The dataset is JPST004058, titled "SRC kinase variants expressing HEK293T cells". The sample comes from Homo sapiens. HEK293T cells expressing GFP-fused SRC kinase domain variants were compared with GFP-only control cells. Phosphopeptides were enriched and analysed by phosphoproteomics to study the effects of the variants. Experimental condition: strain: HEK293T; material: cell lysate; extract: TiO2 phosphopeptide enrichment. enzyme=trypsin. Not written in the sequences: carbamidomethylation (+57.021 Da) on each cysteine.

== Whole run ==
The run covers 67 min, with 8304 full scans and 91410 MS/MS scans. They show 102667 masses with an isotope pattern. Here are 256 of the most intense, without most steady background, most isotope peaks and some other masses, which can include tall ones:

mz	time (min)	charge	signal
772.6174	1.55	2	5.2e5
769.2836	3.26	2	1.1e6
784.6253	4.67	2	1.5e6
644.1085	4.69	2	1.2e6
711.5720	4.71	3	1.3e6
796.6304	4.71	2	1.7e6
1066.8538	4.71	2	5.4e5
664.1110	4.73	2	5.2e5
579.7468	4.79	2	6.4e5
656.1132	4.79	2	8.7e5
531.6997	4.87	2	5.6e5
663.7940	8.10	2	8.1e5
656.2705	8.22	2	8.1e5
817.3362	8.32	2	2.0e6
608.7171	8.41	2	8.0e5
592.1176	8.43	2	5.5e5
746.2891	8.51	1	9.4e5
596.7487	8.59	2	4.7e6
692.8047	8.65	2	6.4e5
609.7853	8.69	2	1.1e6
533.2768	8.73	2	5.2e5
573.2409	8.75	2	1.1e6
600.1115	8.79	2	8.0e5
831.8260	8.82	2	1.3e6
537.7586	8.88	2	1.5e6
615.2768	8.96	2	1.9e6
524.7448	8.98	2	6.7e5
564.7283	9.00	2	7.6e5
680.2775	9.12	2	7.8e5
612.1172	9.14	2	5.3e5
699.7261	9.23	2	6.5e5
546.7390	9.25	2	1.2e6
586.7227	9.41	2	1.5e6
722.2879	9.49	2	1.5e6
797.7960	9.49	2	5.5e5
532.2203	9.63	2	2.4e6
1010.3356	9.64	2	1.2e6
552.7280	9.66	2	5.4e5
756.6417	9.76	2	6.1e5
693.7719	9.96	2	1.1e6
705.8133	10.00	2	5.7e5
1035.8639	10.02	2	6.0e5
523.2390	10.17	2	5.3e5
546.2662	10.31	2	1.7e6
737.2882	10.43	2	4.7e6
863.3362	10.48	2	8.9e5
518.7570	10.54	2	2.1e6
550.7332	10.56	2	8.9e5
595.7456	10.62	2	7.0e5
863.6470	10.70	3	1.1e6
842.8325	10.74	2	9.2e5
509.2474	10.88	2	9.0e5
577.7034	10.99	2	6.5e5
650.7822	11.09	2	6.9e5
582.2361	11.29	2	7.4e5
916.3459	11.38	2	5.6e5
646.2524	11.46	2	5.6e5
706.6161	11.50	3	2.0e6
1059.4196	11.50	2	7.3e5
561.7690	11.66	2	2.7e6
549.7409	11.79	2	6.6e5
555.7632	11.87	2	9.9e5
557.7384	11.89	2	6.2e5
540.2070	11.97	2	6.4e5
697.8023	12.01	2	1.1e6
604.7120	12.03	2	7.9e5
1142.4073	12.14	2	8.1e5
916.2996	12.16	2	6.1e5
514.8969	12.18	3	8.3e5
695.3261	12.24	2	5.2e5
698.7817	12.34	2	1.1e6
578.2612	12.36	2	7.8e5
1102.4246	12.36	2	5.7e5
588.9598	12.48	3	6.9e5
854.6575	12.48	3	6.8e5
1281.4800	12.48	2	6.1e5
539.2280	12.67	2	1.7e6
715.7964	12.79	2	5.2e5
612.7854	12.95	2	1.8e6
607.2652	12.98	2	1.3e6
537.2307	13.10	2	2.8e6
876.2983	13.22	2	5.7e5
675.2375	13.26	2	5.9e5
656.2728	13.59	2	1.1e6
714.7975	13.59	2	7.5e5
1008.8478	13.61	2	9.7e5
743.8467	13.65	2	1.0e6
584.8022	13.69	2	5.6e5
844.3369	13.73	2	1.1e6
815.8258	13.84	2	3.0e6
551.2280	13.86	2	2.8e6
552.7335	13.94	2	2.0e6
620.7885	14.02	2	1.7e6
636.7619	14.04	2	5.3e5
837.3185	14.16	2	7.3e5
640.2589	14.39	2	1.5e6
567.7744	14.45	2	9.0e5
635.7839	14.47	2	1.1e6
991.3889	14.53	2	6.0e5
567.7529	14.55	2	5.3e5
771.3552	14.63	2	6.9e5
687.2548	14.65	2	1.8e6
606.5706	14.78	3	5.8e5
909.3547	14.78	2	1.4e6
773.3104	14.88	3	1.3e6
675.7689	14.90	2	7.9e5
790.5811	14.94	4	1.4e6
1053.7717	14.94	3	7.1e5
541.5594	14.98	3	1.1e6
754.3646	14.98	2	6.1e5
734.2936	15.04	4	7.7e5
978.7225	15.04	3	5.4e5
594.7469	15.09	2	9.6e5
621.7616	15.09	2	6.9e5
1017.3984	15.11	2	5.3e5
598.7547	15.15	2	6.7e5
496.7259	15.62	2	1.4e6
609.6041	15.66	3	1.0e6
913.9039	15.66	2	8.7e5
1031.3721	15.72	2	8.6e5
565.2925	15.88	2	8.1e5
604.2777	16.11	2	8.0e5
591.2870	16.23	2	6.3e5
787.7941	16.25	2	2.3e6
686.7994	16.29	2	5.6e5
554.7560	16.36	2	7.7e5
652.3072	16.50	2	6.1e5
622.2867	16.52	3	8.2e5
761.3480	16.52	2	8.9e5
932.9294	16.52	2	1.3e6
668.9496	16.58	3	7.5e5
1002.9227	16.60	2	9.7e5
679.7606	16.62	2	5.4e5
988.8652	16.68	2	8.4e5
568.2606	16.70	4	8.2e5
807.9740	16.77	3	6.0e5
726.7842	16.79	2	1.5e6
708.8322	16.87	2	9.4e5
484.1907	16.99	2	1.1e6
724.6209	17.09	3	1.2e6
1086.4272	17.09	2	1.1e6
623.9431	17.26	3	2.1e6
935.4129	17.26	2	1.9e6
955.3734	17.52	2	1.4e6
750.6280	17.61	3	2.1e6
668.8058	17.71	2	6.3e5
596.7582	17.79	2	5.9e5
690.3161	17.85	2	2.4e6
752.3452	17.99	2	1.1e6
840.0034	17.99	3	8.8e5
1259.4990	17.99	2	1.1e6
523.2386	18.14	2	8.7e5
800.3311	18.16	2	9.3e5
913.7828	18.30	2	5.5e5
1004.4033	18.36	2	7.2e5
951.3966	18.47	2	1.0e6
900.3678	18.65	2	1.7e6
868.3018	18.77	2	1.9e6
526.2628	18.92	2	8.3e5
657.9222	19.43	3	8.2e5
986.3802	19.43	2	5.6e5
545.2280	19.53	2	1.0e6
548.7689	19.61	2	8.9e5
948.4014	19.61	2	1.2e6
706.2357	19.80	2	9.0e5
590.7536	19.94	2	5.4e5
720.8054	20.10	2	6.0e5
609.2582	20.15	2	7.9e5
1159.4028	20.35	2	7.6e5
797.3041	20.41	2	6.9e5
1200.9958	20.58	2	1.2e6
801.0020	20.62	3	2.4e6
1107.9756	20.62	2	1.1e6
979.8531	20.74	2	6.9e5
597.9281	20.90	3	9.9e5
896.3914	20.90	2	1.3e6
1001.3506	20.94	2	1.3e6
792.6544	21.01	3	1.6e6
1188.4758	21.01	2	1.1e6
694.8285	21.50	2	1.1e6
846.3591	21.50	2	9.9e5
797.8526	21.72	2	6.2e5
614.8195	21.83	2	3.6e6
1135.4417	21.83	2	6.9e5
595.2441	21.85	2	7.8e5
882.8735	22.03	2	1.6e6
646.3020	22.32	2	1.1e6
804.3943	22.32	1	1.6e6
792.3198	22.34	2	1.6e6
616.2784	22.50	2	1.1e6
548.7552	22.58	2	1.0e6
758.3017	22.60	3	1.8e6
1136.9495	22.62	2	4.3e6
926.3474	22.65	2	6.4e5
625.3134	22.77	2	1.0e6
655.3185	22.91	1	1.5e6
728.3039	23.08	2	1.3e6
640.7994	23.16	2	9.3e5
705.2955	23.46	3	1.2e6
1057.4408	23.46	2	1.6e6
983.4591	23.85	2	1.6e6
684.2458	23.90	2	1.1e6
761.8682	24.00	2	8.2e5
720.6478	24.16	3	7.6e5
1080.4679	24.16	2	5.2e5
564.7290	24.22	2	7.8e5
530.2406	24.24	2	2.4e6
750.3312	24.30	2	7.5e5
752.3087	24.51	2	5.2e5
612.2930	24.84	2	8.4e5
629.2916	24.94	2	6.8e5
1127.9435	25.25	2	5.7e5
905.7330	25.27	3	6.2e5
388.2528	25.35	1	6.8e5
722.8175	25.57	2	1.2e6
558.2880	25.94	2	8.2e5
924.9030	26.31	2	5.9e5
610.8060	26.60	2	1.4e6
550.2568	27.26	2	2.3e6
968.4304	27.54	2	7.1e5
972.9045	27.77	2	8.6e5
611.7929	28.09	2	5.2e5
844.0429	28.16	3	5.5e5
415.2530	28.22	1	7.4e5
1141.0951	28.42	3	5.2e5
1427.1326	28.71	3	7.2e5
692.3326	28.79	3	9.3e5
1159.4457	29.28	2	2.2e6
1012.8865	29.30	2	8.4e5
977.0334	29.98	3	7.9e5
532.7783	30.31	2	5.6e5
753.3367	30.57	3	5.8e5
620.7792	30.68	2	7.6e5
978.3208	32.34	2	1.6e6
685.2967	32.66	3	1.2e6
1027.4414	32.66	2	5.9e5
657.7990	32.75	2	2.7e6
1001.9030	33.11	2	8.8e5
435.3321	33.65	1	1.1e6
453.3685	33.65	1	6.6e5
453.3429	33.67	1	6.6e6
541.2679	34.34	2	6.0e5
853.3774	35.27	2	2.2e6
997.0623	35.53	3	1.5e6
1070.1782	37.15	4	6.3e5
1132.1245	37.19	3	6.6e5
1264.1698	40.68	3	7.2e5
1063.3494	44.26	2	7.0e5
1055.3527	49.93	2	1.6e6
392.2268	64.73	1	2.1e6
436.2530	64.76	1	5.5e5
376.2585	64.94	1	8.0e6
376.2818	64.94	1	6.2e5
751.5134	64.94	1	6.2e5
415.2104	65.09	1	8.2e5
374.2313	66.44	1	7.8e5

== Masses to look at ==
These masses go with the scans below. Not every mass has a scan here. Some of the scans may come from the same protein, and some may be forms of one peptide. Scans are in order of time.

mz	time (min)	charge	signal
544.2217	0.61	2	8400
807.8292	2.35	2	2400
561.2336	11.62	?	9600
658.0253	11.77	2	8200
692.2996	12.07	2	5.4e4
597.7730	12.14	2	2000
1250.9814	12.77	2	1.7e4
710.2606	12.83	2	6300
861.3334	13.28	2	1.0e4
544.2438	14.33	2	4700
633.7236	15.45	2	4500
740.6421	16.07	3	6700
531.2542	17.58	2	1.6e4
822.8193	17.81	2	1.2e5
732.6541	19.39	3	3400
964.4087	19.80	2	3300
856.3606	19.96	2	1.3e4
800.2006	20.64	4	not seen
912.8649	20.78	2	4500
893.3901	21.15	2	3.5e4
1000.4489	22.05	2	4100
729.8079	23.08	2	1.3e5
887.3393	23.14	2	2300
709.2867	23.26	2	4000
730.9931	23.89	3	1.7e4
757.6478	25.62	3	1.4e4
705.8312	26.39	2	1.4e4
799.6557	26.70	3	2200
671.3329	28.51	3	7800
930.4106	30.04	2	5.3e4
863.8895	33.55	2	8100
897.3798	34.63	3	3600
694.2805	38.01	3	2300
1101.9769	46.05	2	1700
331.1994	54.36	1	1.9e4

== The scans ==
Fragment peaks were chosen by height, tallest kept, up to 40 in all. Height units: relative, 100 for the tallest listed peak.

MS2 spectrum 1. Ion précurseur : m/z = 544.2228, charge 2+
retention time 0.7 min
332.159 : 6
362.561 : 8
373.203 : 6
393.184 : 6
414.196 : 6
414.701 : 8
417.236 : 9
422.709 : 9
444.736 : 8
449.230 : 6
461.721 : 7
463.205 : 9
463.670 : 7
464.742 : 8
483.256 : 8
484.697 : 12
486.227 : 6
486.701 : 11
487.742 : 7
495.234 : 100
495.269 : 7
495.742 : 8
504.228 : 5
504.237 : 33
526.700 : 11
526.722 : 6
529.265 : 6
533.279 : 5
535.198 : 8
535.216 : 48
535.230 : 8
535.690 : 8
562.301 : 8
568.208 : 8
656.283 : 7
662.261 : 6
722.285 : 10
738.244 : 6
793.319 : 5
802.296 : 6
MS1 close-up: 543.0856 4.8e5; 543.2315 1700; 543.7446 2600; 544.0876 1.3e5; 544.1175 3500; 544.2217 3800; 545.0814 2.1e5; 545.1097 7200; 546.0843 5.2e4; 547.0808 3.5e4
Peptide: ERNS[Phospho]SGMAR
Match confidence: 0.30
Lower-ranked matches: ERNSS[Phospho]GMAR 0.30
The fragments leave the site open.
From: Protein DEK (DEK, P35659), if the peptide is right
Ions assigned, taking the likeliest candidate: {"495.234": "p-H3PO4^2+", "535.216": "p-H2O^2+", "802.296": "y7", "504.228": "y5-NH3"}

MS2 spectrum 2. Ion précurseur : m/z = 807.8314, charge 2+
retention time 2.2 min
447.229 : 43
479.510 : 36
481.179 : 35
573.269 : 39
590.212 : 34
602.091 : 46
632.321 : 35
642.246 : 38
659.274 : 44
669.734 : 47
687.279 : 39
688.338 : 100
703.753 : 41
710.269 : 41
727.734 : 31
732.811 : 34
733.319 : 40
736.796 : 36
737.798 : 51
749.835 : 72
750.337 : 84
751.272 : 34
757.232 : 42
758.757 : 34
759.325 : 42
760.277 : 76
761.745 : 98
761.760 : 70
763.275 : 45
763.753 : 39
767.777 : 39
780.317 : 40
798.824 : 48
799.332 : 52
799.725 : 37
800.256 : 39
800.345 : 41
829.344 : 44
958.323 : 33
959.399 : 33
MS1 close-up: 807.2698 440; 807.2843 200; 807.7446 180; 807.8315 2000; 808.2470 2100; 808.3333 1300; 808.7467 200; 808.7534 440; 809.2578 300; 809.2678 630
Peptide: QNSNSQS[Phospho]TPGSSGQR
Match confidence: 0.25
Lower-ranked matches: QNSNSQST[Phospho]PGSSGQR 0.25
The fragments leave the site open.
From: Nuclear envelope pore membrane protein POM 121 (POM121, Q96HA1) (or a close relative), if the peptide is right
Ions assigned, taking the likeliest candidate: {"688.338": "y7", "799.332": "p-H2O^2+ isotope", "798.824": "p-H2O^2+", "829.344": "b8-H3PO4", "659.274": "b6", "447.229": "y4", "573.269": "y6-H2O", "642.246": "b6-NH3"}

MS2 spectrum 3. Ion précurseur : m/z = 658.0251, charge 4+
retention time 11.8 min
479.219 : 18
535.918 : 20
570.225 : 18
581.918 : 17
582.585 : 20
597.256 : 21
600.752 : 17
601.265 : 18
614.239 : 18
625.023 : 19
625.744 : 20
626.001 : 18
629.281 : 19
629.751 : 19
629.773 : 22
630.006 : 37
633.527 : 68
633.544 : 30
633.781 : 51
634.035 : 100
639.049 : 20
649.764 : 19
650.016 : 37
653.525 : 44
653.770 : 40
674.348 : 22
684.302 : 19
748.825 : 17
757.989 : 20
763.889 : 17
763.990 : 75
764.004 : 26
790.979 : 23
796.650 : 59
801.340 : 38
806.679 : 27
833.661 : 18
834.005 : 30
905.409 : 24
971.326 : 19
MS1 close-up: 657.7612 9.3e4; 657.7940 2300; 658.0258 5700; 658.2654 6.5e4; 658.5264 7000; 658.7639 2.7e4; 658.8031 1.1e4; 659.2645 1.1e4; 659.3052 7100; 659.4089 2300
Peptide: not identified

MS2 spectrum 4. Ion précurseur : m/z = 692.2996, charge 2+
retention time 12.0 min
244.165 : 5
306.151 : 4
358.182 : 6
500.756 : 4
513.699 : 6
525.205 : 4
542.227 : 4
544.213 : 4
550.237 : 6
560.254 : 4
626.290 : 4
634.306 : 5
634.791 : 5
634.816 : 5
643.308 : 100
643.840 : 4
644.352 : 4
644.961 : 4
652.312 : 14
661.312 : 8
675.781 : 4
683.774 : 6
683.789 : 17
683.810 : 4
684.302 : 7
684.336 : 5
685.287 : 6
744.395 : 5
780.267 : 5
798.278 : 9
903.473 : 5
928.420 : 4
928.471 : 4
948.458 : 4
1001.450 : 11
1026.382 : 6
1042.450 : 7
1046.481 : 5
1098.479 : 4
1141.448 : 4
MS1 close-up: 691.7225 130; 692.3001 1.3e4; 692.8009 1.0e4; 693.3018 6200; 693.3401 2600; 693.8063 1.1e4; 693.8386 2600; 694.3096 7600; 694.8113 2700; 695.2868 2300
Peptide: RNSS[Phospho]DSAIDNPK
Match confidence: 0.60
Lower-ranked matches: RNS[Phospho]SDSAIDNPK 0.05
The fragments leave the site open.
From: Transcriptional regulator ATRX (ATRX, P46100), if the peptide is right
Ions assigned, taking the likeliest candidate: {"643.308": "p-H3PO4^2+", "683.789": "p-NH3^2+", "798.278": "b7", "1042.450": "b10-H3PO4", "358.182": "b3", "1026.382": "b9", "513.699": "b9^2+", "780.267": "b7-H2O", "744.395": "y7", "244.165": "y2", "928.420": "b9-H3PO4", "542.227": "b5-H3PO4"}

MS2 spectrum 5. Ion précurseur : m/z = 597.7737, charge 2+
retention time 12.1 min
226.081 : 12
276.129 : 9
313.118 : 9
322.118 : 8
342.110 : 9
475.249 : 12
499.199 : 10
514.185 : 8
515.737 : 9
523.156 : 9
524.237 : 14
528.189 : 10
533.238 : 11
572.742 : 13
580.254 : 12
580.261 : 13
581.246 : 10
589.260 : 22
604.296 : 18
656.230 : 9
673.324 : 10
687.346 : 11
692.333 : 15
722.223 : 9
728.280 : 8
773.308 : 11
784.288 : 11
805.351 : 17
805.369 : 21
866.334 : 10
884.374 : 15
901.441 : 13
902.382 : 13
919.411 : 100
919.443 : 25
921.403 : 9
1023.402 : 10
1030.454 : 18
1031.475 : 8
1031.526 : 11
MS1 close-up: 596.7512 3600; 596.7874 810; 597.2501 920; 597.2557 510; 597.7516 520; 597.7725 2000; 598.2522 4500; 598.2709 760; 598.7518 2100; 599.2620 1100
Peptide: FQNNSEDNVK
Match confidence: 0.99
From: GRIP and coiled-coil domain-containing protein 2 (GCC2, Q8IWJ2)
Ions assigned: {"919.411": "y8", "589.260": "p-NH3^2+", "805.369": "y7", "604.296": "y5", "1030.454": "y9-NH3", "524.237": "y9^2+", "902.382": "y8-NH3", "475.249": "y4", "673.324": "y6-H2O"}

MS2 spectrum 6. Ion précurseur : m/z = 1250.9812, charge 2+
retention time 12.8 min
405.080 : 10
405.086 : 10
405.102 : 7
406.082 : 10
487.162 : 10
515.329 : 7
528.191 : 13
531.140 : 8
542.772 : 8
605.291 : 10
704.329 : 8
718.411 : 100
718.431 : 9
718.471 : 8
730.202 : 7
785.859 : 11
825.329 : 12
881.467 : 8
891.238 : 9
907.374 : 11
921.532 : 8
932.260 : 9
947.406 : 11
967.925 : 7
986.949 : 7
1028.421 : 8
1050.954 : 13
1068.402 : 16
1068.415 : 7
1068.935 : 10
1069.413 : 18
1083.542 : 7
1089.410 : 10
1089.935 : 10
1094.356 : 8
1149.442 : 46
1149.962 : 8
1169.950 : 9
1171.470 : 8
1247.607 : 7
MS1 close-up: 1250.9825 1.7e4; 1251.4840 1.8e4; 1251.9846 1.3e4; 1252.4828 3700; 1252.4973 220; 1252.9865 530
Peptide: no reliable match

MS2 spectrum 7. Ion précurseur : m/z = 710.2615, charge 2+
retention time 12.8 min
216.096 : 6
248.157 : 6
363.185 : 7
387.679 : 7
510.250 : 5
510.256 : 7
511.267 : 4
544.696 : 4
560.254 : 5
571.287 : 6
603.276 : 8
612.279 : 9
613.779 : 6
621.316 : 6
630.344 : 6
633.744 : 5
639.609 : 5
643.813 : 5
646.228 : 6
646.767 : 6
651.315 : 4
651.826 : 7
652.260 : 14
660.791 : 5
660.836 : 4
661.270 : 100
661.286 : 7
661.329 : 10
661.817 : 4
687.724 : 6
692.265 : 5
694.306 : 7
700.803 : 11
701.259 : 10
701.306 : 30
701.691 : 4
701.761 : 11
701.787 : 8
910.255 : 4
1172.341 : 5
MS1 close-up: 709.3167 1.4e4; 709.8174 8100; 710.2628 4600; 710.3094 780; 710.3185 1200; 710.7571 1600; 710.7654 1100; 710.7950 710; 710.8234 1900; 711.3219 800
Peptide: KS[Phospho]STSGS[Phospho]DFDTK
Match confidence: 0.15
Lower-ranked matches: KSS[Phospho]TSGS[Phospho]DFDTK 0.15; KS[Phospho]STS[Phospho]GSDFDTK 0.10; KS[Phospho]S[Phospho]TSGSDFDTK 0.10
The fragments leave the site open.
From: Transcriptional regulator ATRX (ATRX, P46100), if the peptide is right
Ions assigned, taking the likeliest candidate: {"661.270": "p-H3PO4^2+", "701.761": "p-H2O^2+ isotope", "701.259": "p-H2O^2+", "694.306": "y6-H3PO4", "510.256": "y4", "363.185": "y3", "248.157": "y2", "1172.341": "b10", "910.255": "b8"}

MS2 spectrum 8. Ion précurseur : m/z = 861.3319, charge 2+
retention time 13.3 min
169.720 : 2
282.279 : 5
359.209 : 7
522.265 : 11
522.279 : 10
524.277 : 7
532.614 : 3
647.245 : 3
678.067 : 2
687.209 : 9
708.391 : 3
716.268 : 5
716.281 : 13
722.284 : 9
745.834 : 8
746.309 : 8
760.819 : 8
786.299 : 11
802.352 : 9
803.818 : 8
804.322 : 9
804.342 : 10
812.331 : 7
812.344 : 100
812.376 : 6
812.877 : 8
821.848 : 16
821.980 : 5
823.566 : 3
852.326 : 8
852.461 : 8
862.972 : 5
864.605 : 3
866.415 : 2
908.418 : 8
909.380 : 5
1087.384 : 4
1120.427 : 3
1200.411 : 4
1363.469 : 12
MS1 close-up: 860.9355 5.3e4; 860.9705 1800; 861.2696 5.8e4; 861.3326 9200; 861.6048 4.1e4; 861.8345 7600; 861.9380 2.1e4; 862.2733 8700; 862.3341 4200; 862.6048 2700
Peptide: DYGHSSS[Phospho]RDDYPSR
Match confidence: 0.60
Lower-ranked matches: DY[Phospho]GHSSSRDDYPSR 0.10; DYGHS[Phospho]SSRDDYPSR 0.05; DYGHSSSRDDY[Phospho]PSR 0.05
The fragments leave the site open.
From: RNA-binding motif protein, X chromosome (RBMX, P38159) (or a close relative)
Ions assigned, taking the likeliest candidate: {"812.344": "p-H3PO4^2+", "1363.469": "b11", "522.265": "y4", "722.284": "y12^2+", "804.322": "y13^2+ isotope", "852.326": "p-H2O^2+", "803.818": "y13^2+", "908.418": "y7", "359.209": "y3", "716.268": "b7-H3PO4", "1200.411": "b10", "647.245": "b6"}

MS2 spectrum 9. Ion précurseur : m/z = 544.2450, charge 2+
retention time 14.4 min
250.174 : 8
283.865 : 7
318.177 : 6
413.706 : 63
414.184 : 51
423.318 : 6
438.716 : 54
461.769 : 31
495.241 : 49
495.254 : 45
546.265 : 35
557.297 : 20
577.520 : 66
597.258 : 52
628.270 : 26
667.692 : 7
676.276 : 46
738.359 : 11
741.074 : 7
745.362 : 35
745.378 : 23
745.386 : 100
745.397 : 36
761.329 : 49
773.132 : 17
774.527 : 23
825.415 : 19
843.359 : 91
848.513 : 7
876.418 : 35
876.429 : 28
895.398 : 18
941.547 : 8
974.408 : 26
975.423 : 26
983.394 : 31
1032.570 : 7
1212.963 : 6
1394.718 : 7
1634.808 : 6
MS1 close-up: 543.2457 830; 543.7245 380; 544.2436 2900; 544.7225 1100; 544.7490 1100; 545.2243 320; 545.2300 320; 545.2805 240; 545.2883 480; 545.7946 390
Peptide: IMSQSQVS[Phospho]K
Match confidence: 0.60
Lower-ranked matches: IMSQS[Phospho]QVSK 0.30
The fragments leave the site open.
From: Double-strand break repair protein MRE11 (MRE11, P49959)
Ions assigned, taking the likeliest candidate: {"745.386": "y7-H3PO4", "843.359": "y7", "438.716": "y8-H3PO4^2+", "495.254": "p-H3PO4^2+", "876.429": "y8-H3PO4", "628.270": "y5", "974.408": "y8"}

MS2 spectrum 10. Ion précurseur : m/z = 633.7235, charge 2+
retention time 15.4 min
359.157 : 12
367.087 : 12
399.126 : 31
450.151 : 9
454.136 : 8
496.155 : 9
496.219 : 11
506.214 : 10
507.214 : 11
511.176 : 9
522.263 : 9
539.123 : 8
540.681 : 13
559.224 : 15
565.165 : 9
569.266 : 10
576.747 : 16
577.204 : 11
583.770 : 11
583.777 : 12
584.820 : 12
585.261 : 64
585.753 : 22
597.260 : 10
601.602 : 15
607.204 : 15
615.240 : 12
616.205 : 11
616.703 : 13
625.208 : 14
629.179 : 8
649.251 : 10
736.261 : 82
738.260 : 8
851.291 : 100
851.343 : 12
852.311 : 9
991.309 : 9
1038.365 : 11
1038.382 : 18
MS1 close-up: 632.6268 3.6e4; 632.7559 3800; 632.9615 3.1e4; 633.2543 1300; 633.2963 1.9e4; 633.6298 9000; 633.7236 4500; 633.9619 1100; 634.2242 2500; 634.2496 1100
Peptide: DNWDDDDDEK
Match confidence: 0.90
From: Eukaryotic translation initiation factor 3 subunit J (EIF3J, O75822)
Ions assigned: {"851.291": "y7", "736.261": "y6", "399.126": "b3-NH3", "625.208": "p-NH3^2+", "506.214": "y4", "991.309": "b8", "629.179": "b5-NH3"}

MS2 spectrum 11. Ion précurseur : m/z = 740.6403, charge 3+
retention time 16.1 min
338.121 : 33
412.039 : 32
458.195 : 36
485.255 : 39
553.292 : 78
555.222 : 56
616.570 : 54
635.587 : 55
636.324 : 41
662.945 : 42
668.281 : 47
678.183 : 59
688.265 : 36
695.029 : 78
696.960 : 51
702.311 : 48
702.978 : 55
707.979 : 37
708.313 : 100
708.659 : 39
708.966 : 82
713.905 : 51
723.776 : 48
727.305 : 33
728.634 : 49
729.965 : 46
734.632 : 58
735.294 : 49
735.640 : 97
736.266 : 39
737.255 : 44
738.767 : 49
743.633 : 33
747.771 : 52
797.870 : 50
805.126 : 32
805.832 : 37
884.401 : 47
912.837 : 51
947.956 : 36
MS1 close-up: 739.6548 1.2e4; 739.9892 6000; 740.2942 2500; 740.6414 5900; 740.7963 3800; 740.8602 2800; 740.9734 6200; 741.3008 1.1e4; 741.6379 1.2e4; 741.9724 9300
Peptide: MSHS[Phospho]SSSDTDINEIHTNHK
Match confidence: 0.15
Lower-ranked matches: MS[Phospho]HSSSSDTDINEIHTNHK 0.15; MSHSS[Phospho]SSDTDINEIHTNHK 0.10; MSHSSSS[Phospho]DTDINEIHTNHK 0.10
The fragments leave the site open.
From: Transcriptional regulator ATRX (ATRX, P46100), if the peptide is right
Ions assigned, taking the likeliest candidate: {"553.292": "y9^2+", "734.632": "p-H2O^3+", "696.960": "y18^3+", "636.324": "y5", "736.266": "b13^2+", "707.979": "p-H3PO4^3+"}

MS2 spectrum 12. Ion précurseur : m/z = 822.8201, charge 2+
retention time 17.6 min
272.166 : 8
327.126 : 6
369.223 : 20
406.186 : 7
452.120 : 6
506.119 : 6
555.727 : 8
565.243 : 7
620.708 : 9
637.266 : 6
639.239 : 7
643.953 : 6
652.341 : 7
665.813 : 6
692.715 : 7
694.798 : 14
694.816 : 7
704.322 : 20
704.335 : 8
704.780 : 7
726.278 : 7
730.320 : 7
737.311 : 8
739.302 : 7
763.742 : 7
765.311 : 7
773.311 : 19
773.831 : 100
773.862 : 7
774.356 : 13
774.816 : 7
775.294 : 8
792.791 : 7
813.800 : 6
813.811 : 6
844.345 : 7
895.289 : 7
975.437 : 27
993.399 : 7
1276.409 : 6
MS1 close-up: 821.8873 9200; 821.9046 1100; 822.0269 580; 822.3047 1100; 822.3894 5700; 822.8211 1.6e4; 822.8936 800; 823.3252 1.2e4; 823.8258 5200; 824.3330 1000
Peptide: SASS[Phospho]GAEGDVSSEREP
Match confidence: 0.45
Lower-ranked matches: SAS[Phospho]SGAEGDVSSEREP 0.40
The fragments leave the site open.
From: D-aminoacyl-tRNA deacylase 1 (DTD1, Q8TEA8)
Ions assigned, taking the likeliest candidate: {"773.831": "p-H3PO4^2+", "975.437": "y9", "704.322": "y6", "694.798": "y14-H3PO4^2+", "730.320": "y15-H3PO4^2+", "452.120": "b5-H2O", "813.811": "p-H2O^2+"}

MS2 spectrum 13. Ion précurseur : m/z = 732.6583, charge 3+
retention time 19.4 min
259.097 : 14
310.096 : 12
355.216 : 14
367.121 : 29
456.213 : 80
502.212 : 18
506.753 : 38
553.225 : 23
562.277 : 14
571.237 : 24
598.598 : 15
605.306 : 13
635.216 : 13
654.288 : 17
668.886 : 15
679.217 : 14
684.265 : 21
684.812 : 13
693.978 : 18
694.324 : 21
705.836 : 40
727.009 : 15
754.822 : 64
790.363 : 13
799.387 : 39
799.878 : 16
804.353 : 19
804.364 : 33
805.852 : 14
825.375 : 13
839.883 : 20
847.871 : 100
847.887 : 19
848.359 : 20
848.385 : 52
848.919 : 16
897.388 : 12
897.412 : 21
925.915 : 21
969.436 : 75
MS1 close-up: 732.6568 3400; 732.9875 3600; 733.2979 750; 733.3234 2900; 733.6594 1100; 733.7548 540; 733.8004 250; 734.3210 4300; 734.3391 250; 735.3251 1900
Peptide: EESGVSVSNS[Phospho]QPTNESHSIK
Match confidence: 0.55
Lower-ranked matches: EESGVSVSNSQPTNES[Phospho]HSIK 0.15; EESGVSVSNSQPTNESHS[Phospho]IK 0.10; EESGVSVS[Phospho]NSQPTNESHSIK 0.05
The fragments leave the site open.
From: Equilibrative nucleoside transporter 1 (SLC29A1, Q99808)
Ions assigned, taking the likeliest candidate: {"847.871": "y15^2+", "969.436": "y18^2+", "754.822": "y13^2+", "705.836": "y13-H3PO4^2+", "506.753": "y9^2+", "571.237": "b6-H2O", "925.915": "y17^2+", "897.412": "y16^2+", "804.353": "y14^2+", "502.212": "b5", "654.288": "y11^2+", "259.097": "b2", "562.277": "y10-NH3^2+", "605.306": "y11-H3PO4^2+"}

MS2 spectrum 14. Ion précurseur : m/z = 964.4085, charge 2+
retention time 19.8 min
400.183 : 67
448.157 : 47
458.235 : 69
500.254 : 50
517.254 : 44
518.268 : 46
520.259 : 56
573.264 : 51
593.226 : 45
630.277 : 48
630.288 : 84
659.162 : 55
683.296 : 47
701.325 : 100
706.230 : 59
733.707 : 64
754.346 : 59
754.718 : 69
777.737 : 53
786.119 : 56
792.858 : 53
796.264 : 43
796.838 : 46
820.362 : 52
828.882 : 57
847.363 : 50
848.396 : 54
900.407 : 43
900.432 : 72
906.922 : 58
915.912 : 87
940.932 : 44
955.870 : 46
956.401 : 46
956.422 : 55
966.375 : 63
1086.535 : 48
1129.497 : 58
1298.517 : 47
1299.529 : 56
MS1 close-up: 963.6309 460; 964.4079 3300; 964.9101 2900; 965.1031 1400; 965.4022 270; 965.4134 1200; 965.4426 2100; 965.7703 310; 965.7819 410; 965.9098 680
Peptide: ASATSVS[Phospho]SAGEQAAGDPEGR
Match confidence: 0.35
Lower-ranked matches: ASATSVSS[Phospho]AGEQAAGDPEGR 0.35; ASATS[Phospho]VSSAGEQAAGDPEGR 0.10
The fragments leave the site open.
From: Pantothenate kinase 2, mitochondrial (PANK2, Q9BZ23)
Ions assigned, taking the likeliest candidate: {"701.325": "y7", "630.288": "y6", "458.235": "y4", "400.183": "b5-H2O", "754.346": "y8-H2O", "1129.497": "b13-H3PO4", "1299.529": "b14 isotope", "573.264": "y5", "1298.517": "b14", "517.254": "b6", "900.407": "y9"}

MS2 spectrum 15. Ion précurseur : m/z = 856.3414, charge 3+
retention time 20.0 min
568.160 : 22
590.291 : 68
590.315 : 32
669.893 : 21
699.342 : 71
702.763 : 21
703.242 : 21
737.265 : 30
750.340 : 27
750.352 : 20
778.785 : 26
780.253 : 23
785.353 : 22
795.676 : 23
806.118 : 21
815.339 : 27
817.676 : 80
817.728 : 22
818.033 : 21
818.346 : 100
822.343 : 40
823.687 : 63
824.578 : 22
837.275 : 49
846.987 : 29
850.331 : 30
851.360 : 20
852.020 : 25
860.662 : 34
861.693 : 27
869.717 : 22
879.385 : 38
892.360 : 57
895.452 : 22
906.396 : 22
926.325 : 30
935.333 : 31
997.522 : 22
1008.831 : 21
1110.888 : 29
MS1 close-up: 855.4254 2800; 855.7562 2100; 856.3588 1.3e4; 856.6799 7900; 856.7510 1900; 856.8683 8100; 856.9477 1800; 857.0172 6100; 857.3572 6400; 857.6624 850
Peptide: RPTETNPVTS[Phospho]NS[Phospho]DEECNETVK
Match confidence: 0.65
Lower-ranked matches: RPTETNPVT[Phospho]SNS[Phospho]DEECNETVK 0.20; RPTETNPVT[Phospho]S[Phospho]NSDEECNETVK 0.05
The fragments leave the site open.
From: Transcriptional regulator ATRX (ATRX, P46100)
Ions assigned, taking the likeliest candidate: {"699.342": "b6", "590.291": "b11-H3PO4^2+", "823.687": "p-H3PO4^3+", "879.385": "y7", "590.315": "y5", "850.331": "p-H2O^3+", "926.325": "y15-NH3^2+", "737.265": "y12-H3PO4^2+", "1110.888": "b18^2+", "750.340": "y6", "895.452": "b8", "702.763": "y11^2+"}

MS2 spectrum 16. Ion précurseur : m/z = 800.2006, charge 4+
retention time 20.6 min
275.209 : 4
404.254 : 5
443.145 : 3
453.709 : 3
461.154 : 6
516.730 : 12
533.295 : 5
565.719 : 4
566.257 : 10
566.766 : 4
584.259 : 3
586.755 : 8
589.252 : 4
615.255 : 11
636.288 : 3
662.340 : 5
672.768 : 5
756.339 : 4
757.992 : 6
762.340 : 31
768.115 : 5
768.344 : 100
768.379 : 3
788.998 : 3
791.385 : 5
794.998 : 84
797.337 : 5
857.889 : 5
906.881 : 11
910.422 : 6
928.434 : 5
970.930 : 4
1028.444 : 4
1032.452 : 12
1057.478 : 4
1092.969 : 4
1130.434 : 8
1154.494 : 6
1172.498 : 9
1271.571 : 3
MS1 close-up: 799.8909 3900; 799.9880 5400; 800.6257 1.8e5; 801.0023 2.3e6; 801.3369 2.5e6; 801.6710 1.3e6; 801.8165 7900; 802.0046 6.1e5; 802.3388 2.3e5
Peptide: EGNLPLLIAPALAAVLLAALAAVGAAY[Phospho]CVRR
Match confidence: 0.45
From: Vasorin (VASN, Q6EMK4), if the peptide is right
Ions assigned: {"1032.452": "y8", "516.730": "y8^2+", "566.257": "y9^2+"}

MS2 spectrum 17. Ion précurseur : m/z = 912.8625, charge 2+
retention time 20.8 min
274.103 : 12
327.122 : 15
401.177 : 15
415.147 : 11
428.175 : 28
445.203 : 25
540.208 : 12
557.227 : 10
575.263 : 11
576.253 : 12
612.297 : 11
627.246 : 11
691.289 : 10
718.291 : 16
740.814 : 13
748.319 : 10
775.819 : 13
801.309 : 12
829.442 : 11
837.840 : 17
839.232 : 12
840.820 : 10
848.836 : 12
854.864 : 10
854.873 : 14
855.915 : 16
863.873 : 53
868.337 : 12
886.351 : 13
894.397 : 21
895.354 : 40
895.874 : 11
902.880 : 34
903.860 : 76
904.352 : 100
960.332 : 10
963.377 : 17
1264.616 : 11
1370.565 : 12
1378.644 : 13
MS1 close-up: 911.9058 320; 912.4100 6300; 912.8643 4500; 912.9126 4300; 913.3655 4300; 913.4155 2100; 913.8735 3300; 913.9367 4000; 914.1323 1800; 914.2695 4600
Peptide: QTQSESSNYDS[Phospho]ELEK
Match confidence: 0.50
Lower-ranked matches: QTQSESSNY[Phospho]DSELEK 0.35
The fragments leave the site open.
From: Transcriptional regulator ATRX (ATRX, P46100)
Ions assigned, taking the likeliest candidate: {"904.352": "p-NH3^2+", "903.860": "p-H2O^2+", "863.873": "p-H3PO4^2+", "428.175": "b4-NH3", "445.203": "b4", "963.377": "y7", "848.836": "y14^2+", "748.319": "b7", "557.227": "b5-NH3"}

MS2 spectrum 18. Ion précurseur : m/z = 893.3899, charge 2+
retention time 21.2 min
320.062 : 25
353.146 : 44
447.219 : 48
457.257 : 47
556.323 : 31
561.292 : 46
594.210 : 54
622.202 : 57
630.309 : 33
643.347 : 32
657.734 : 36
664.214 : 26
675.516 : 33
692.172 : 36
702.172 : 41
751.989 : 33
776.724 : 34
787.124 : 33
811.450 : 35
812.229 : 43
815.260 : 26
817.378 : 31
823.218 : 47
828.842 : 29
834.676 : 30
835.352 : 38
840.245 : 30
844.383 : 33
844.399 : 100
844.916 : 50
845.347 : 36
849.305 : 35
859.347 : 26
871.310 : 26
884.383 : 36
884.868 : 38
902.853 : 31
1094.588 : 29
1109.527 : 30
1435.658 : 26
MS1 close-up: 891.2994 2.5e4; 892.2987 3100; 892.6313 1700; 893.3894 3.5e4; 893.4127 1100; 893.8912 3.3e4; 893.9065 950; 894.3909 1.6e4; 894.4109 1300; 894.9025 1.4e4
Peptide: RNS[Phospho]SS[Phospho]PVSPASVPGQR
Match confidence: 0.55
Lower-ranked matches: RNSS[Phospho]S[Phospho]PVSPASVPGQR 0.25; RNS[Phospho]S[Phospho]SPVSPASVPGQR 0.05
The fragments leave the site open.
From: Probable E3 ubiquitin-protein ligase IRF2BPL (IRF2BPL, Q9H1B7)
Ions assigned, taking the likeliest candidate: {"844.399": "p-H3PO4^2+", "594.210": "b5-H3PO4", "457.257": "y4", "884.868": "p-NH3^2+", "692.172": "b5", "884.383": "p-H2O^2+", "811.450": "y8", "643.347": "y6", "556.323": "y5", "1094.588": "y11"}

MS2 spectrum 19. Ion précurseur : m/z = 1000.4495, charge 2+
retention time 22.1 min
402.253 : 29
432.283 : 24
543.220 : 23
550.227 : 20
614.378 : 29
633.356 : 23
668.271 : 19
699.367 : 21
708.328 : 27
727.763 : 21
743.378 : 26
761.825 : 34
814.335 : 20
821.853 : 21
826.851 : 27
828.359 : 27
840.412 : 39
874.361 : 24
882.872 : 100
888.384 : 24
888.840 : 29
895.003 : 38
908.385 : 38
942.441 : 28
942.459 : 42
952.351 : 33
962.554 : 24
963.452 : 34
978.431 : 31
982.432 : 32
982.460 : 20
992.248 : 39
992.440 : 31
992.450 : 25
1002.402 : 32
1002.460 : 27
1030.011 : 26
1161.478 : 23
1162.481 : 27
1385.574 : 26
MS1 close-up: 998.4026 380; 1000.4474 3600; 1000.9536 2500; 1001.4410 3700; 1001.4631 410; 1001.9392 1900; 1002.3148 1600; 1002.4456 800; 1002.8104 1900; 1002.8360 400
Peptide: LAGGQTSQPTT[Phospho]PLTS[Phospho]PQR
Match confidence: 0.55
Lower-ranked matches: LAGGQTSQPT[Phospho]TPLTS[Phospho]PQR 0.15; LAGGQTSQPTT[Phospho]PLT[Phospho]SPQR 0.10
The fragments leave the site open.
From: Ubiquitin conjugation factor E4 B (UBE4B, O95155), if the peptide is right
Ions assigned, taking the likeliest candidate: {"840.412": "b9", "908.385": "y16^2+", "1385.574": "y11", "668.271": "y5"}

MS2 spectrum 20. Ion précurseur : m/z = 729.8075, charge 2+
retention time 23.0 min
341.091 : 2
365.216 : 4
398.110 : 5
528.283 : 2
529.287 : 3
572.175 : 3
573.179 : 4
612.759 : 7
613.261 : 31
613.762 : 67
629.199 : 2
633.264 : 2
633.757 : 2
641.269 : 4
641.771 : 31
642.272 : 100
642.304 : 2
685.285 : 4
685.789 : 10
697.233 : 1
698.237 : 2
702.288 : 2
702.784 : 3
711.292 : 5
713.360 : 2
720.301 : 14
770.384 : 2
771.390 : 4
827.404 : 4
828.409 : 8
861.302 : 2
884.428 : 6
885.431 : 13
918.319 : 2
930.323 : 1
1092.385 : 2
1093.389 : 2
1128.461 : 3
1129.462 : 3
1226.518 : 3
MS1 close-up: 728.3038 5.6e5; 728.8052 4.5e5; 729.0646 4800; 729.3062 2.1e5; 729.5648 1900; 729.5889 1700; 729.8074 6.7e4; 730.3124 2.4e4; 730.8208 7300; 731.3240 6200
Peptide: M[Oxidation]LSGGFGYS[Phospho]PFLS
Match confidence: 0.35
Lower-ranked matches: M[Oxidation]LS[Phospho]GGFGYSPFLS 0.05
The fragments leave the site open.
From: Myeloid leukemia factor 2 (MLF2, Q15773), if the peptide is right
Ions assigned, taking the likeliest candidate: {"1093.389": "b10"}

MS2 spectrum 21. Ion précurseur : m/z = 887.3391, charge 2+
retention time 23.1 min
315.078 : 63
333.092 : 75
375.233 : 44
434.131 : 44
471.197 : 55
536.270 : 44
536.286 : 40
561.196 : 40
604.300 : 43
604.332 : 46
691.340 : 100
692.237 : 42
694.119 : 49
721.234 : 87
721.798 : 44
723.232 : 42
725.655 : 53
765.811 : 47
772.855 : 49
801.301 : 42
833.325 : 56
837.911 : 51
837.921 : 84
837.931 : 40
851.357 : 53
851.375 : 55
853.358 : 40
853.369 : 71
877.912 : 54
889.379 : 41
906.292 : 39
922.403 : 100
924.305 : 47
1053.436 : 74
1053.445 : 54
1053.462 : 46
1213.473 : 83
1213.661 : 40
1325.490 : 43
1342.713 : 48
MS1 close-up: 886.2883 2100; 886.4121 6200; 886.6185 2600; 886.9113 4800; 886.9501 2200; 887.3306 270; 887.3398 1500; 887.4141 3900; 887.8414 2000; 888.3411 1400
Peptide: GDCVECMACSDNTVR
Match confidence: 0.99
From: Mannose-6-phosphate isomerase (MPI, P34949)
Ions assigned: {"922.403": "y8", "691.340": "y6", "721.234": "b6", "1213.473": "y10", "333.092": "b3", "315.078": "b3-H2O", "851.375": "y7", "1053.445": "y9", "375.233": "y3", "434.131": "int(ACSD)", "604.300": "y5", "1325.490": "y11-NH3", "801.301": "y13^2+", "561.196": "b5"}

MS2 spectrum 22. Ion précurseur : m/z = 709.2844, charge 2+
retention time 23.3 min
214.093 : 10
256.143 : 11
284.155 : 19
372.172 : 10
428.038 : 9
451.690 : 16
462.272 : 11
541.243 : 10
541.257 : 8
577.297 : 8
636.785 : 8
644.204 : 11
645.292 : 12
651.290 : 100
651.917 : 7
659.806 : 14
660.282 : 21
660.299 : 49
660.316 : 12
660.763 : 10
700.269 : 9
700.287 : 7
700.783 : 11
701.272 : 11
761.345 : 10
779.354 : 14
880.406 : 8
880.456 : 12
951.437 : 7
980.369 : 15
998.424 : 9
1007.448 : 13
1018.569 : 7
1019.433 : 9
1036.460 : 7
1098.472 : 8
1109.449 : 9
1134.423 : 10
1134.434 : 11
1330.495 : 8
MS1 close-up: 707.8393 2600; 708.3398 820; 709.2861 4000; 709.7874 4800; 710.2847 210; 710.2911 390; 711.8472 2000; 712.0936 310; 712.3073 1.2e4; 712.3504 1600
Peptide: PWSS[Phospho]TDSDSSLR
Match confidence: 0.50
Lower-ranked matches: PWS[Phospho]STDSDSSLR 0.45
The fragments leave the site open.
From: R3H domain-containing protein 1 (R3HDM1, Q15032)
Ions assigned, taking the likeliest candidate: {"660.299": "p-H3PO4^2+", "779.354": "y7", "700.783": "p-NH3^2+", "256.143": "a2", "462.272": "y4", "1134.434": "y10", "761.345": "y7-H2O", "660.763": "y11^2+", "541.243": "b5-H3PO4", "577.297": "y5", "880.406": "y8", "700.287": "p-H2O^2+", "1036.460": "y10-H3PO4"}

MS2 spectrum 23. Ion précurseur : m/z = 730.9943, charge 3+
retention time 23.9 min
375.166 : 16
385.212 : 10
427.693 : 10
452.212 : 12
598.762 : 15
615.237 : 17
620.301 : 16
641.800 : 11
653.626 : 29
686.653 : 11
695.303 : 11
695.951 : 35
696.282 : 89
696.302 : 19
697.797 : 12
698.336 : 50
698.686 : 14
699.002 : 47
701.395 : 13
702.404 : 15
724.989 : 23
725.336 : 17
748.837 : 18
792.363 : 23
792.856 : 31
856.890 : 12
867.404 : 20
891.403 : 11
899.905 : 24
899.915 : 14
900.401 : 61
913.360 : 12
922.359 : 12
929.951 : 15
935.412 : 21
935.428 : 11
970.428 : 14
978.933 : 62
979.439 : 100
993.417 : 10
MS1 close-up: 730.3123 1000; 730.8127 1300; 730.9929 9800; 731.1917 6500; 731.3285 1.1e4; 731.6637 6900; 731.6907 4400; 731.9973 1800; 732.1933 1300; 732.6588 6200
Peptide: SFSASQSTDREGAS[Phospho]PVTEVR
Match confidence: 0.80
Lower-ranked matches: SFSASQSTDREGASPVT[Phospho]EVR 0.10
The fragments leave the site open.
From: Zinc finger and BTB domain-containing protein 21 (ZBTB21, Q9ULJ3)
Ions assigned, taking the likeliest candidate: {"979.439": "y18^2+ isotope", "978.933": "y18^2+", "698.336": "p-H3PO4^3+", "899.905": "y16^2+", "724.989": "p-H2O^3+", "792.363": "y14^2+", "867.404": "y7", "748.837": "y13^2+", "375.166": "b4-H2O", "598.762": "b11^2+", "929.951": "y18-H3PO4^2+", "970.428": "y18-NH3^2+", "695.303": "b7", "935.428": "y17^2+", "891.403": "y16-NH3^2+", "385.212": "y3-H2O"}

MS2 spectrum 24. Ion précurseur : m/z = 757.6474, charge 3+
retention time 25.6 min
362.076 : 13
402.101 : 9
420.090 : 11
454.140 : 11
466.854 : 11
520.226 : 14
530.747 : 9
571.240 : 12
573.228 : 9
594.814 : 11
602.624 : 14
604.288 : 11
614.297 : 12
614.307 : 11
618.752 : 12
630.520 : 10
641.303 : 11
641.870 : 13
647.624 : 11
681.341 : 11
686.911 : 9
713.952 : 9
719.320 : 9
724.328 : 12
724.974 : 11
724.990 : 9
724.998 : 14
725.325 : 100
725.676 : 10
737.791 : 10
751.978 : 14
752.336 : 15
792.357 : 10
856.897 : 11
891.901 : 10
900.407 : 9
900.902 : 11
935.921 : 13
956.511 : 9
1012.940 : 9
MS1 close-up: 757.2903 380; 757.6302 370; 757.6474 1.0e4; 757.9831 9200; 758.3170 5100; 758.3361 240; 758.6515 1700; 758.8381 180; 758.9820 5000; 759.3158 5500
Peptide: S[Phospho]FSASQSTDREGAS[Phospho]PVTEVR
Match confidence: 0.20
Lower-ranked matches: SFS[Phospho]ASQSTDREGAS[Phospho]PVTEVR 0.20; SFSAS[Phospho]QSTDREGAS[Phospho]PVTEVR 0.10
The fragments leave the site open.
From: Zinc finger and BTB domain-containing protein 21 (ZBTB21, Q9ULJ3), if the peptide is right
Ions assigned, taking the likeliest candidate: {"751.978": "p-NH3^3+", "792.357": "y14^2+", "724.990": "p-H3PO4^3+", "402.101": "b3"}

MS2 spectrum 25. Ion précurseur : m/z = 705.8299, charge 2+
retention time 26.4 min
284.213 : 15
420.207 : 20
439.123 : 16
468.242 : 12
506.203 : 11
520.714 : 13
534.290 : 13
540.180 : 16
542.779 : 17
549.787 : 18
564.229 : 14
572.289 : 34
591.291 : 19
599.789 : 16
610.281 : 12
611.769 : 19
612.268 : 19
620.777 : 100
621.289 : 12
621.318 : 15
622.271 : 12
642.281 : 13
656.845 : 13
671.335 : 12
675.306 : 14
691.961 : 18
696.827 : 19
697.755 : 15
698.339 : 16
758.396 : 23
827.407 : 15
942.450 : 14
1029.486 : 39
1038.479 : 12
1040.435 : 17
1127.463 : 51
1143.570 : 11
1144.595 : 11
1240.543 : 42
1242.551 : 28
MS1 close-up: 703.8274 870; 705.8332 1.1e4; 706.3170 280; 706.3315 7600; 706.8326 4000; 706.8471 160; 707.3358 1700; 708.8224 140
Peptide: AVLSDS[Phospho]PQLSEGK
Match confidence: 0.99
From: HAUS augmin-like complex subunit 6 (HAUS6, Q7Z4H7)
Ions assigned: {"620.777": "y11^2+", "1127.463": "y10", "1240.543": "y11", "1029.486": "y10-H3PO4", "758.396": "y7", "420.207": "y4", "612.268": "y11-NH3^2+", "696.827": "p-H2O^2+", "611.769": "y11-H2O^2+", "1040.435": "y9", "621.318": "y12-H3PO4^2+", "942.450": "y9-H3PO4", "564.229": "y10^2+", "520.714": "y9^2+", "656.845": "p-H3PO4^2+", "468.242": "b5-H2O", "506.203": "int(S[Phospho]PQL)"}

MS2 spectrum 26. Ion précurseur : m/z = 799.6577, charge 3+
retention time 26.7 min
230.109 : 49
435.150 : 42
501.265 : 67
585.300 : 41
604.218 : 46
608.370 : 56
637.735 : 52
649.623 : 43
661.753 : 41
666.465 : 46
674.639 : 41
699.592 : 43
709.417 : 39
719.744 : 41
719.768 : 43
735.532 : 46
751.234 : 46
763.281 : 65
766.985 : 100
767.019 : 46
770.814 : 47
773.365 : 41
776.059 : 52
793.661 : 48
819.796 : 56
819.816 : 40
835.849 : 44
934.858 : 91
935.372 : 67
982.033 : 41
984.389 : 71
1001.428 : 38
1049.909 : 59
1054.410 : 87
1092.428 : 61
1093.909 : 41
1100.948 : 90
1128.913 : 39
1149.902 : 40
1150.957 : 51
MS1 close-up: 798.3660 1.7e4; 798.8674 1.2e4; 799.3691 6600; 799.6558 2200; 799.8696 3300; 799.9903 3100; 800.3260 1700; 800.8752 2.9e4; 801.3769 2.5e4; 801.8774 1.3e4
Peptide: VGGSEVTELSGSGHDSSY[Phospho]YDDR
Match confidence: 0.50
Lower-ranked matches: VGGSEVTELSGSGHDSSYY[Phospho]DDR 0.35
The fragments leave the site open.
From: Bromodomain-containing protein 9 (BRD9, Q9H8M2)
Ions assigned, taking the likeliest candidate: {"766.985": "p-H3PO4^3+", "934.858": "y16^2+", "1054.410": "b20^2+", "984.389": "y17^2+", "1092.428": "y19^2+", "793.661": "p-H2O^3+", "719.744": "y12^2+", "819.816": "y14^2+"}

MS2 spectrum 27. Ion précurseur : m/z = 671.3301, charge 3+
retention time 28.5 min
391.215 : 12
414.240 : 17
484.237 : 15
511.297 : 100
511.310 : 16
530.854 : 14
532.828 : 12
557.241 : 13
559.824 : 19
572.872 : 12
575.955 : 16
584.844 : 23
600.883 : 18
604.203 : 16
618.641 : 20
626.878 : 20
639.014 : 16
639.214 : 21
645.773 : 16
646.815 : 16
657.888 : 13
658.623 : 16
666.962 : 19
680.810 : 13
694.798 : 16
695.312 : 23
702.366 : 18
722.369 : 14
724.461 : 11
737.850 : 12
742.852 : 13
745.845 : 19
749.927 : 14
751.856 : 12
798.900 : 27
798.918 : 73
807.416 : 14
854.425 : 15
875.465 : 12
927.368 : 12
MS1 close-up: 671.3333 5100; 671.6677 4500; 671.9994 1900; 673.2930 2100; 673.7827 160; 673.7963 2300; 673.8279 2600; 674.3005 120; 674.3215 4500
Peptide: ASQEPSPKPGT[Phospho]EVIPAAPR
Match confidence: 0.60
Lower-ranked matches: ASQEPS[Phospho]PKPGTEVIPAAPR 0.30
The fragments leave the site open.
From: FLYWCH family member 2 (FLYWCH2, Q96CP2)
Ions assigned, taking the likeliest candidate: {"511.297": "y5", "798.918": "y15^2+", "618.641": "y17^3+", "702.366": "b14-H3PO4^2+", "414.240": "y4", "694.798": "b13^2+", "575.955": "y16^3+", "854.425": "y16-H2O^2+", "749.927": "y15-H3PO4^2+", "657.888": "y13-H3PO4^2+"}

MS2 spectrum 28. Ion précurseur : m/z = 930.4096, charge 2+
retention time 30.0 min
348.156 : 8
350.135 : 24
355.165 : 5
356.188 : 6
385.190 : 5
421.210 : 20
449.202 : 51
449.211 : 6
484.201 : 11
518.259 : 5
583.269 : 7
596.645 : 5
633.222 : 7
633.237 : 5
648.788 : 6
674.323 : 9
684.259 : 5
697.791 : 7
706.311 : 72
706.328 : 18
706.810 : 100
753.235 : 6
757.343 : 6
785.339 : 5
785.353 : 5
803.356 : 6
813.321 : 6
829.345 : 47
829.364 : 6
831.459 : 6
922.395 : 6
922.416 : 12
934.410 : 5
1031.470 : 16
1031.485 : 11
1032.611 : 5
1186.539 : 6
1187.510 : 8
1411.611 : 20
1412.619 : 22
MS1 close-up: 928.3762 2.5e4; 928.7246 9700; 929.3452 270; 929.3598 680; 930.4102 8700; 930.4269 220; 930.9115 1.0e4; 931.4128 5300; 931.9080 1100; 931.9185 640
Peptide: EGYVPQEEVPVY[Phospho]ENK
Match confidence: 0.90
From: Partner of Y14 and mago (PYM1, Q9BRP8)
Ions assigned: {"706.810": "y11^2+ isotope", "706.311": "y11^2+", "449.202": "b4", "829.345": "y6", "350.135": "b3", "1412.619": "y11 isotope", "1411.611": "y11", "421.210": "a4", "1031.470": "b9", "484.201": "int(PQEE)", "674.323": "b6", "583.269": "int(PQEEV)", "633.222": "y4", "697.791": "y11-NH3^2+", "648.788": "y10-H2O^2+", "803.356": "b7", "785.353": "b7-H2O"}

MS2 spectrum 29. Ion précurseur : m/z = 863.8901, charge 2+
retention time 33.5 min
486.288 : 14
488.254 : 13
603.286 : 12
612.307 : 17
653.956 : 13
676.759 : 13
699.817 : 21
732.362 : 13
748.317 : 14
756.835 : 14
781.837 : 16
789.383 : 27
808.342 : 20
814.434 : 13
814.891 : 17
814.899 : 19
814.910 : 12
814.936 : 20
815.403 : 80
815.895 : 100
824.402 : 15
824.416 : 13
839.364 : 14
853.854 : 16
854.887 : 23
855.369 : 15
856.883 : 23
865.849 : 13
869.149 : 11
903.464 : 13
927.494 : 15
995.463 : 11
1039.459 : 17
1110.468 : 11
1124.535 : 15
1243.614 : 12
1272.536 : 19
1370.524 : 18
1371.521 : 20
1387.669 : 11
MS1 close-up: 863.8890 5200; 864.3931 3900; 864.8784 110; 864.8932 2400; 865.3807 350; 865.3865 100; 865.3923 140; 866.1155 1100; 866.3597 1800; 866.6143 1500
Peptide: TLDRS[Phospho]GDLGDMEPLK
Match confidence: 0.70
Lower-ranked matches: T[Phospho]LDRSGDLGDMEPLK 0.30
The fragments leave the site open.
From: Catenin delta-1 (CTNND1, O60716)
Ions assigned, taking the likeliest candidate: {"789.383": "y7", "854.887": "p-H2O^2+", "1371.521": "b12 isotope", "1272.536": "b12-H3PO4", "814.899": "p-H3PO4^2+", "1370.524": "b12", "612.307": "b6-H3PO4", "781.837": "b14-H2O^2+", "855.369": "p-NH3^2+", "748.317": "y13-NH3^2+", "486.288": "y4", "756.835": "y13^2+", "676.759": "b12-H2O^2+", "732.362": "y6", "1110.468": "b10"}

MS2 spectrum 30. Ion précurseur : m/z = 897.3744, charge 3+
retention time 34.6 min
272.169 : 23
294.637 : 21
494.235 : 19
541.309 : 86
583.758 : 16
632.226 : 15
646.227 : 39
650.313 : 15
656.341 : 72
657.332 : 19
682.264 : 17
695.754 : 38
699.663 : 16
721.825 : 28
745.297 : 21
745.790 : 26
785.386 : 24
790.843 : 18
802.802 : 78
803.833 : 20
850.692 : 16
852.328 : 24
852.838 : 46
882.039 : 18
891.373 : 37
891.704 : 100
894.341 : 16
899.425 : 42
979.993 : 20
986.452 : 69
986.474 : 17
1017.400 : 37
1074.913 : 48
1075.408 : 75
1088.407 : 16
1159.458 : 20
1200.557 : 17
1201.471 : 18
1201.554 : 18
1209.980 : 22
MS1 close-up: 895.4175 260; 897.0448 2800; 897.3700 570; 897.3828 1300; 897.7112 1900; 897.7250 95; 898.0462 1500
Peptide: YDS[Phospho]DGDKSDDLVVDVSNEDPATPR at M+1
Match confidence: 0.90
From: Transducin-like enhancer protein 3 (TLE3, Q04726)
Ions assigned: {"891.704": "p-NH3^3+ isotope", "541.309": "y5", "802.802": "b14^2+", "1075.408": "b19^2+ isotope", "656.341": "y6", "986.452": "y9", "1074.913": "b19^2+", "852.838": "b15^2+ isotope", "899.425": "y8", "646.227": "b11^2+", "695.754": "b12^2+", "891.373": "p-NH3^3+", "1017.400": "b18^2+", "852.328": "b15^2+", "785.386": "y7", "272.169": "y2", "745.297": "b13^2+", "1201.554": "y11 isotope", "1200.557": "y11", "650.313": "y12^2+"}

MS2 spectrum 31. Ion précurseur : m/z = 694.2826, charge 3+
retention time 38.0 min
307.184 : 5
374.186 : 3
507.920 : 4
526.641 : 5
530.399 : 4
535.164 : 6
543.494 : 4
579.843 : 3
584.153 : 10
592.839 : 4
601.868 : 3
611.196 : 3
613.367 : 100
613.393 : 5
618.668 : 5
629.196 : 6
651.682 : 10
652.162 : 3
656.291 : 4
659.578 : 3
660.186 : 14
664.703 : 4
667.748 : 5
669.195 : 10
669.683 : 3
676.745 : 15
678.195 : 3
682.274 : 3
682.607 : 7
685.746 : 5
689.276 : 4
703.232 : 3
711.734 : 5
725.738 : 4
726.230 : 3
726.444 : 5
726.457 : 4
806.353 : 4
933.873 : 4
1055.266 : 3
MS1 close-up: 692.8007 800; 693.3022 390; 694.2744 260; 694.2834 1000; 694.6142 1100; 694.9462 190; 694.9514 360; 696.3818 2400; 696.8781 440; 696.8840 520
Peptide: S[Phospho]QSSHSY[Phospho]DDSTLPLIDR
Match confidence: 0.30
Lower-ranked matches: S[Phospho]QSSHS[Phospho]YDDSTLPLIDR 0.20; SQS[Phospho]SHSY[Phospho]DDSTLPLIDR 0.10; SQSS[Phospho]HSY[Phospho]DDSTLPLIDR 0.10
The fragments leave the site open.
From: Catenin delta-1 (CTNND1, O60716), if the peptide is right
Ions assigned, taking the likeliest candidate: {"613.367": "y5", "584.153": "b9^2+", "669.195": "b11-H2O^2+", "535.164": "b9-H3PO4^2+", "629.196": "b11-H3PO4^2+", "685.746": "b12-H3PO4^2+", "526.641": "b8^2+", "618.668": "b10-H2O^2+", "307.184": "y5^2+", "726.457": "y6", "725.738": "b12-H2O^2+", "806.353": "y13^2+", "669.683": "b11-NH3^2+", "726.230": "b12-NH3^2+", "678.195": "b11^2+"}

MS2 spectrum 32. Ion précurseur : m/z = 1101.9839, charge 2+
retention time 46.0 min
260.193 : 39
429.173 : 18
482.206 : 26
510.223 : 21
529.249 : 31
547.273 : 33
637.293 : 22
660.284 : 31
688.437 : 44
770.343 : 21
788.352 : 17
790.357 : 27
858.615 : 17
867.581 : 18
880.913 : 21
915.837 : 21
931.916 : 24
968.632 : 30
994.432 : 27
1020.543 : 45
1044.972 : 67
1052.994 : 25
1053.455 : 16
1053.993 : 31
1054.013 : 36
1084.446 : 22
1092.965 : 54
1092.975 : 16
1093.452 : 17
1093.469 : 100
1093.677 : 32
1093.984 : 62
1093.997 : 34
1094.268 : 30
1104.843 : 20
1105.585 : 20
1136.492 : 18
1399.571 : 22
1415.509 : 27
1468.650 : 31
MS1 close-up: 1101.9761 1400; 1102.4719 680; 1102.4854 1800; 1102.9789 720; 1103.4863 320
Peptide: QSETVDQNSDS[Phospho]DEMLAILK
Match confidence: 0.45
Lower-ranked matches: QSETVDQNS[Phospho]DSDEMLAILK 0.40
The fragments leave the site open.
From: Transcriptional regulator ATRX (ATRX, P46100)
Ions assigned, taking the likeliest candidate: {"1093.469": "p-NH3^2+", "688.437": "y6", "260.193": "y2", "660.284": "b6", "994.432": "y17^2+", "1052.994": "p-H3PO4^2+", "880.913": "y16-H3PO4^2+", "770.343": "b7-H2O", "788.352": "b7", "1092.975": "p-H2O^2+"}

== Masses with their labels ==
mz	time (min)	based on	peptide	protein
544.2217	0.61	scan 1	ERNS[Phospho]SGMAR (only a guess)	DEK, if the peptide is right
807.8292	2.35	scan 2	QNSNSQS[Phospho]TPGSSGQR (only a guess)	POM121 (or a close relative), if the peptide is right
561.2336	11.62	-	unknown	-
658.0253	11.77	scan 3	unknown	-
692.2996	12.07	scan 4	RNSS[Phospho]DSAIDNPK (uncertain)	ATRX, if the peptide is right
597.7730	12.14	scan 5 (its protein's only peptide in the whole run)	FQNNSEDNVK	GCC2 (rests on one peptide)
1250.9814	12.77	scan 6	unknown	-
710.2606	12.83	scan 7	KS[Phospho]STSGS[Phospho]DFDTK (only a guess)	ATRX, if the peptide is right
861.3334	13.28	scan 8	DYGHSSS[Phospho]RDDYPSR (site uncertain)	RBMX (or a close relative)
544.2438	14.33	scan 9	IMSQSQVS[Phospho]K (site uncertain)	MRE11
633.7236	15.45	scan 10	DNWDDDDDEK	EIF3J
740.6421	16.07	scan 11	MSHS[Phospho]SSSDTDINEIHTNHK (only a guess)	ATRX, if the peptide is right
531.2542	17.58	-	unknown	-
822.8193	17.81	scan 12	SASS[Phospho]GAEGDVSSEREP (site uncertain)	DTD1
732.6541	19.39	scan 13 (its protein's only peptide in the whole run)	EESGVSVSNS[Phospho]QPTNESHSIK (site uncertain)	SLC29A1 (rests on one peptide)
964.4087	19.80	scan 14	ASATSVS[Phospho]SAGEQAAGDPEGR (site uncertain)	PANK2
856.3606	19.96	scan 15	RPTETNPVTS[Phospho]NS[Phospho]DEECNETVK (site uncertain)	ATRX
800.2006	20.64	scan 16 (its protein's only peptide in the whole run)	EGNLPLLIAPALAAVLLAALAAVGAAY[Phospho]CVRR (only a guess)	VASN, if the peptide is right (rests on one peptide)
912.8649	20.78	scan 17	QTQSESSNYDS[Phospho]ELEK (site uncertain)	ATRX
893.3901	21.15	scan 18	RNS[Phospho]SS[Phospho]PVSPASVPGQR (site uncertain)	IRF2BPL
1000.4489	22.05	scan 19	LAGGQTSQPTT[Phospho]PLTS[Phospho]PQR (uncertain)	UBE4B, if the peptide is right
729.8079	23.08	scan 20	M[Oxidation]LSGGFGYS[Phospho]PFLS (only a guess)	MLF2, if the peptide is right
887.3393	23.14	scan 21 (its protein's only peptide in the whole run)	GDCVECMACSDNTVR	MPI (rests on one peptide)
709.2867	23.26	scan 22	PWSS[Phospho]TDSDSSLR (site uncertain)	R3HDM1
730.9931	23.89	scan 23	SFSASQSTDREGAS[Phospho]PVTEVR (site uncertain)	ZBTB21
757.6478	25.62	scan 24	S[Phospho]FSASQSTDREGAS[Phospho]PVTEVR (only a guess)	ZBTB21, if the peptide is right
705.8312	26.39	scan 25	AVLSDS[Phospho]PQLSEGK	HAUS6
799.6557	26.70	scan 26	VGGSEVTELSGSGHDSSY[Phospho]YDDR (site uncertain)	BRD9
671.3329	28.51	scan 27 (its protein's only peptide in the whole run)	ASQEPSPKPGT[Phospho]EVIPAAPR (site uncertain)	FLYWCH2 (rests on one peptide)
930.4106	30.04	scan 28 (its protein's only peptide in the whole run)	EGYVPQEEVPVY[Phospho]ENK	PYM1 (rests on one peptide)
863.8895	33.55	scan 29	TLDRS[Phospho]GDLGDMEPLK (site uncertain)	CTNND1
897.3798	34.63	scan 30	YDS[Phospho]DGDKSDDLVVDVSNEDPATPR at M+1	TLE3
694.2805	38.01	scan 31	S[Phospho]QSSHSY[Phospho]DDSTLPLIDR (only a guess)	CTNND1, if the peptide is right
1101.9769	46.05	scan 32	QSETVDQNSDS[Phospho]DEMLAILK (site uncertain)	ATRX
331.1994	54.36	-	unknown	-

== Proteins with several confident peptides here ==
- Scans 15, 17 and 32: 3 peptides of Transcriptional regulator ATRX (ATRX, P46100). These scans cover residues 666-686, 721-739 and 809-823 of its 2492 residues. Scans 4, 7 and 11 may belong here too.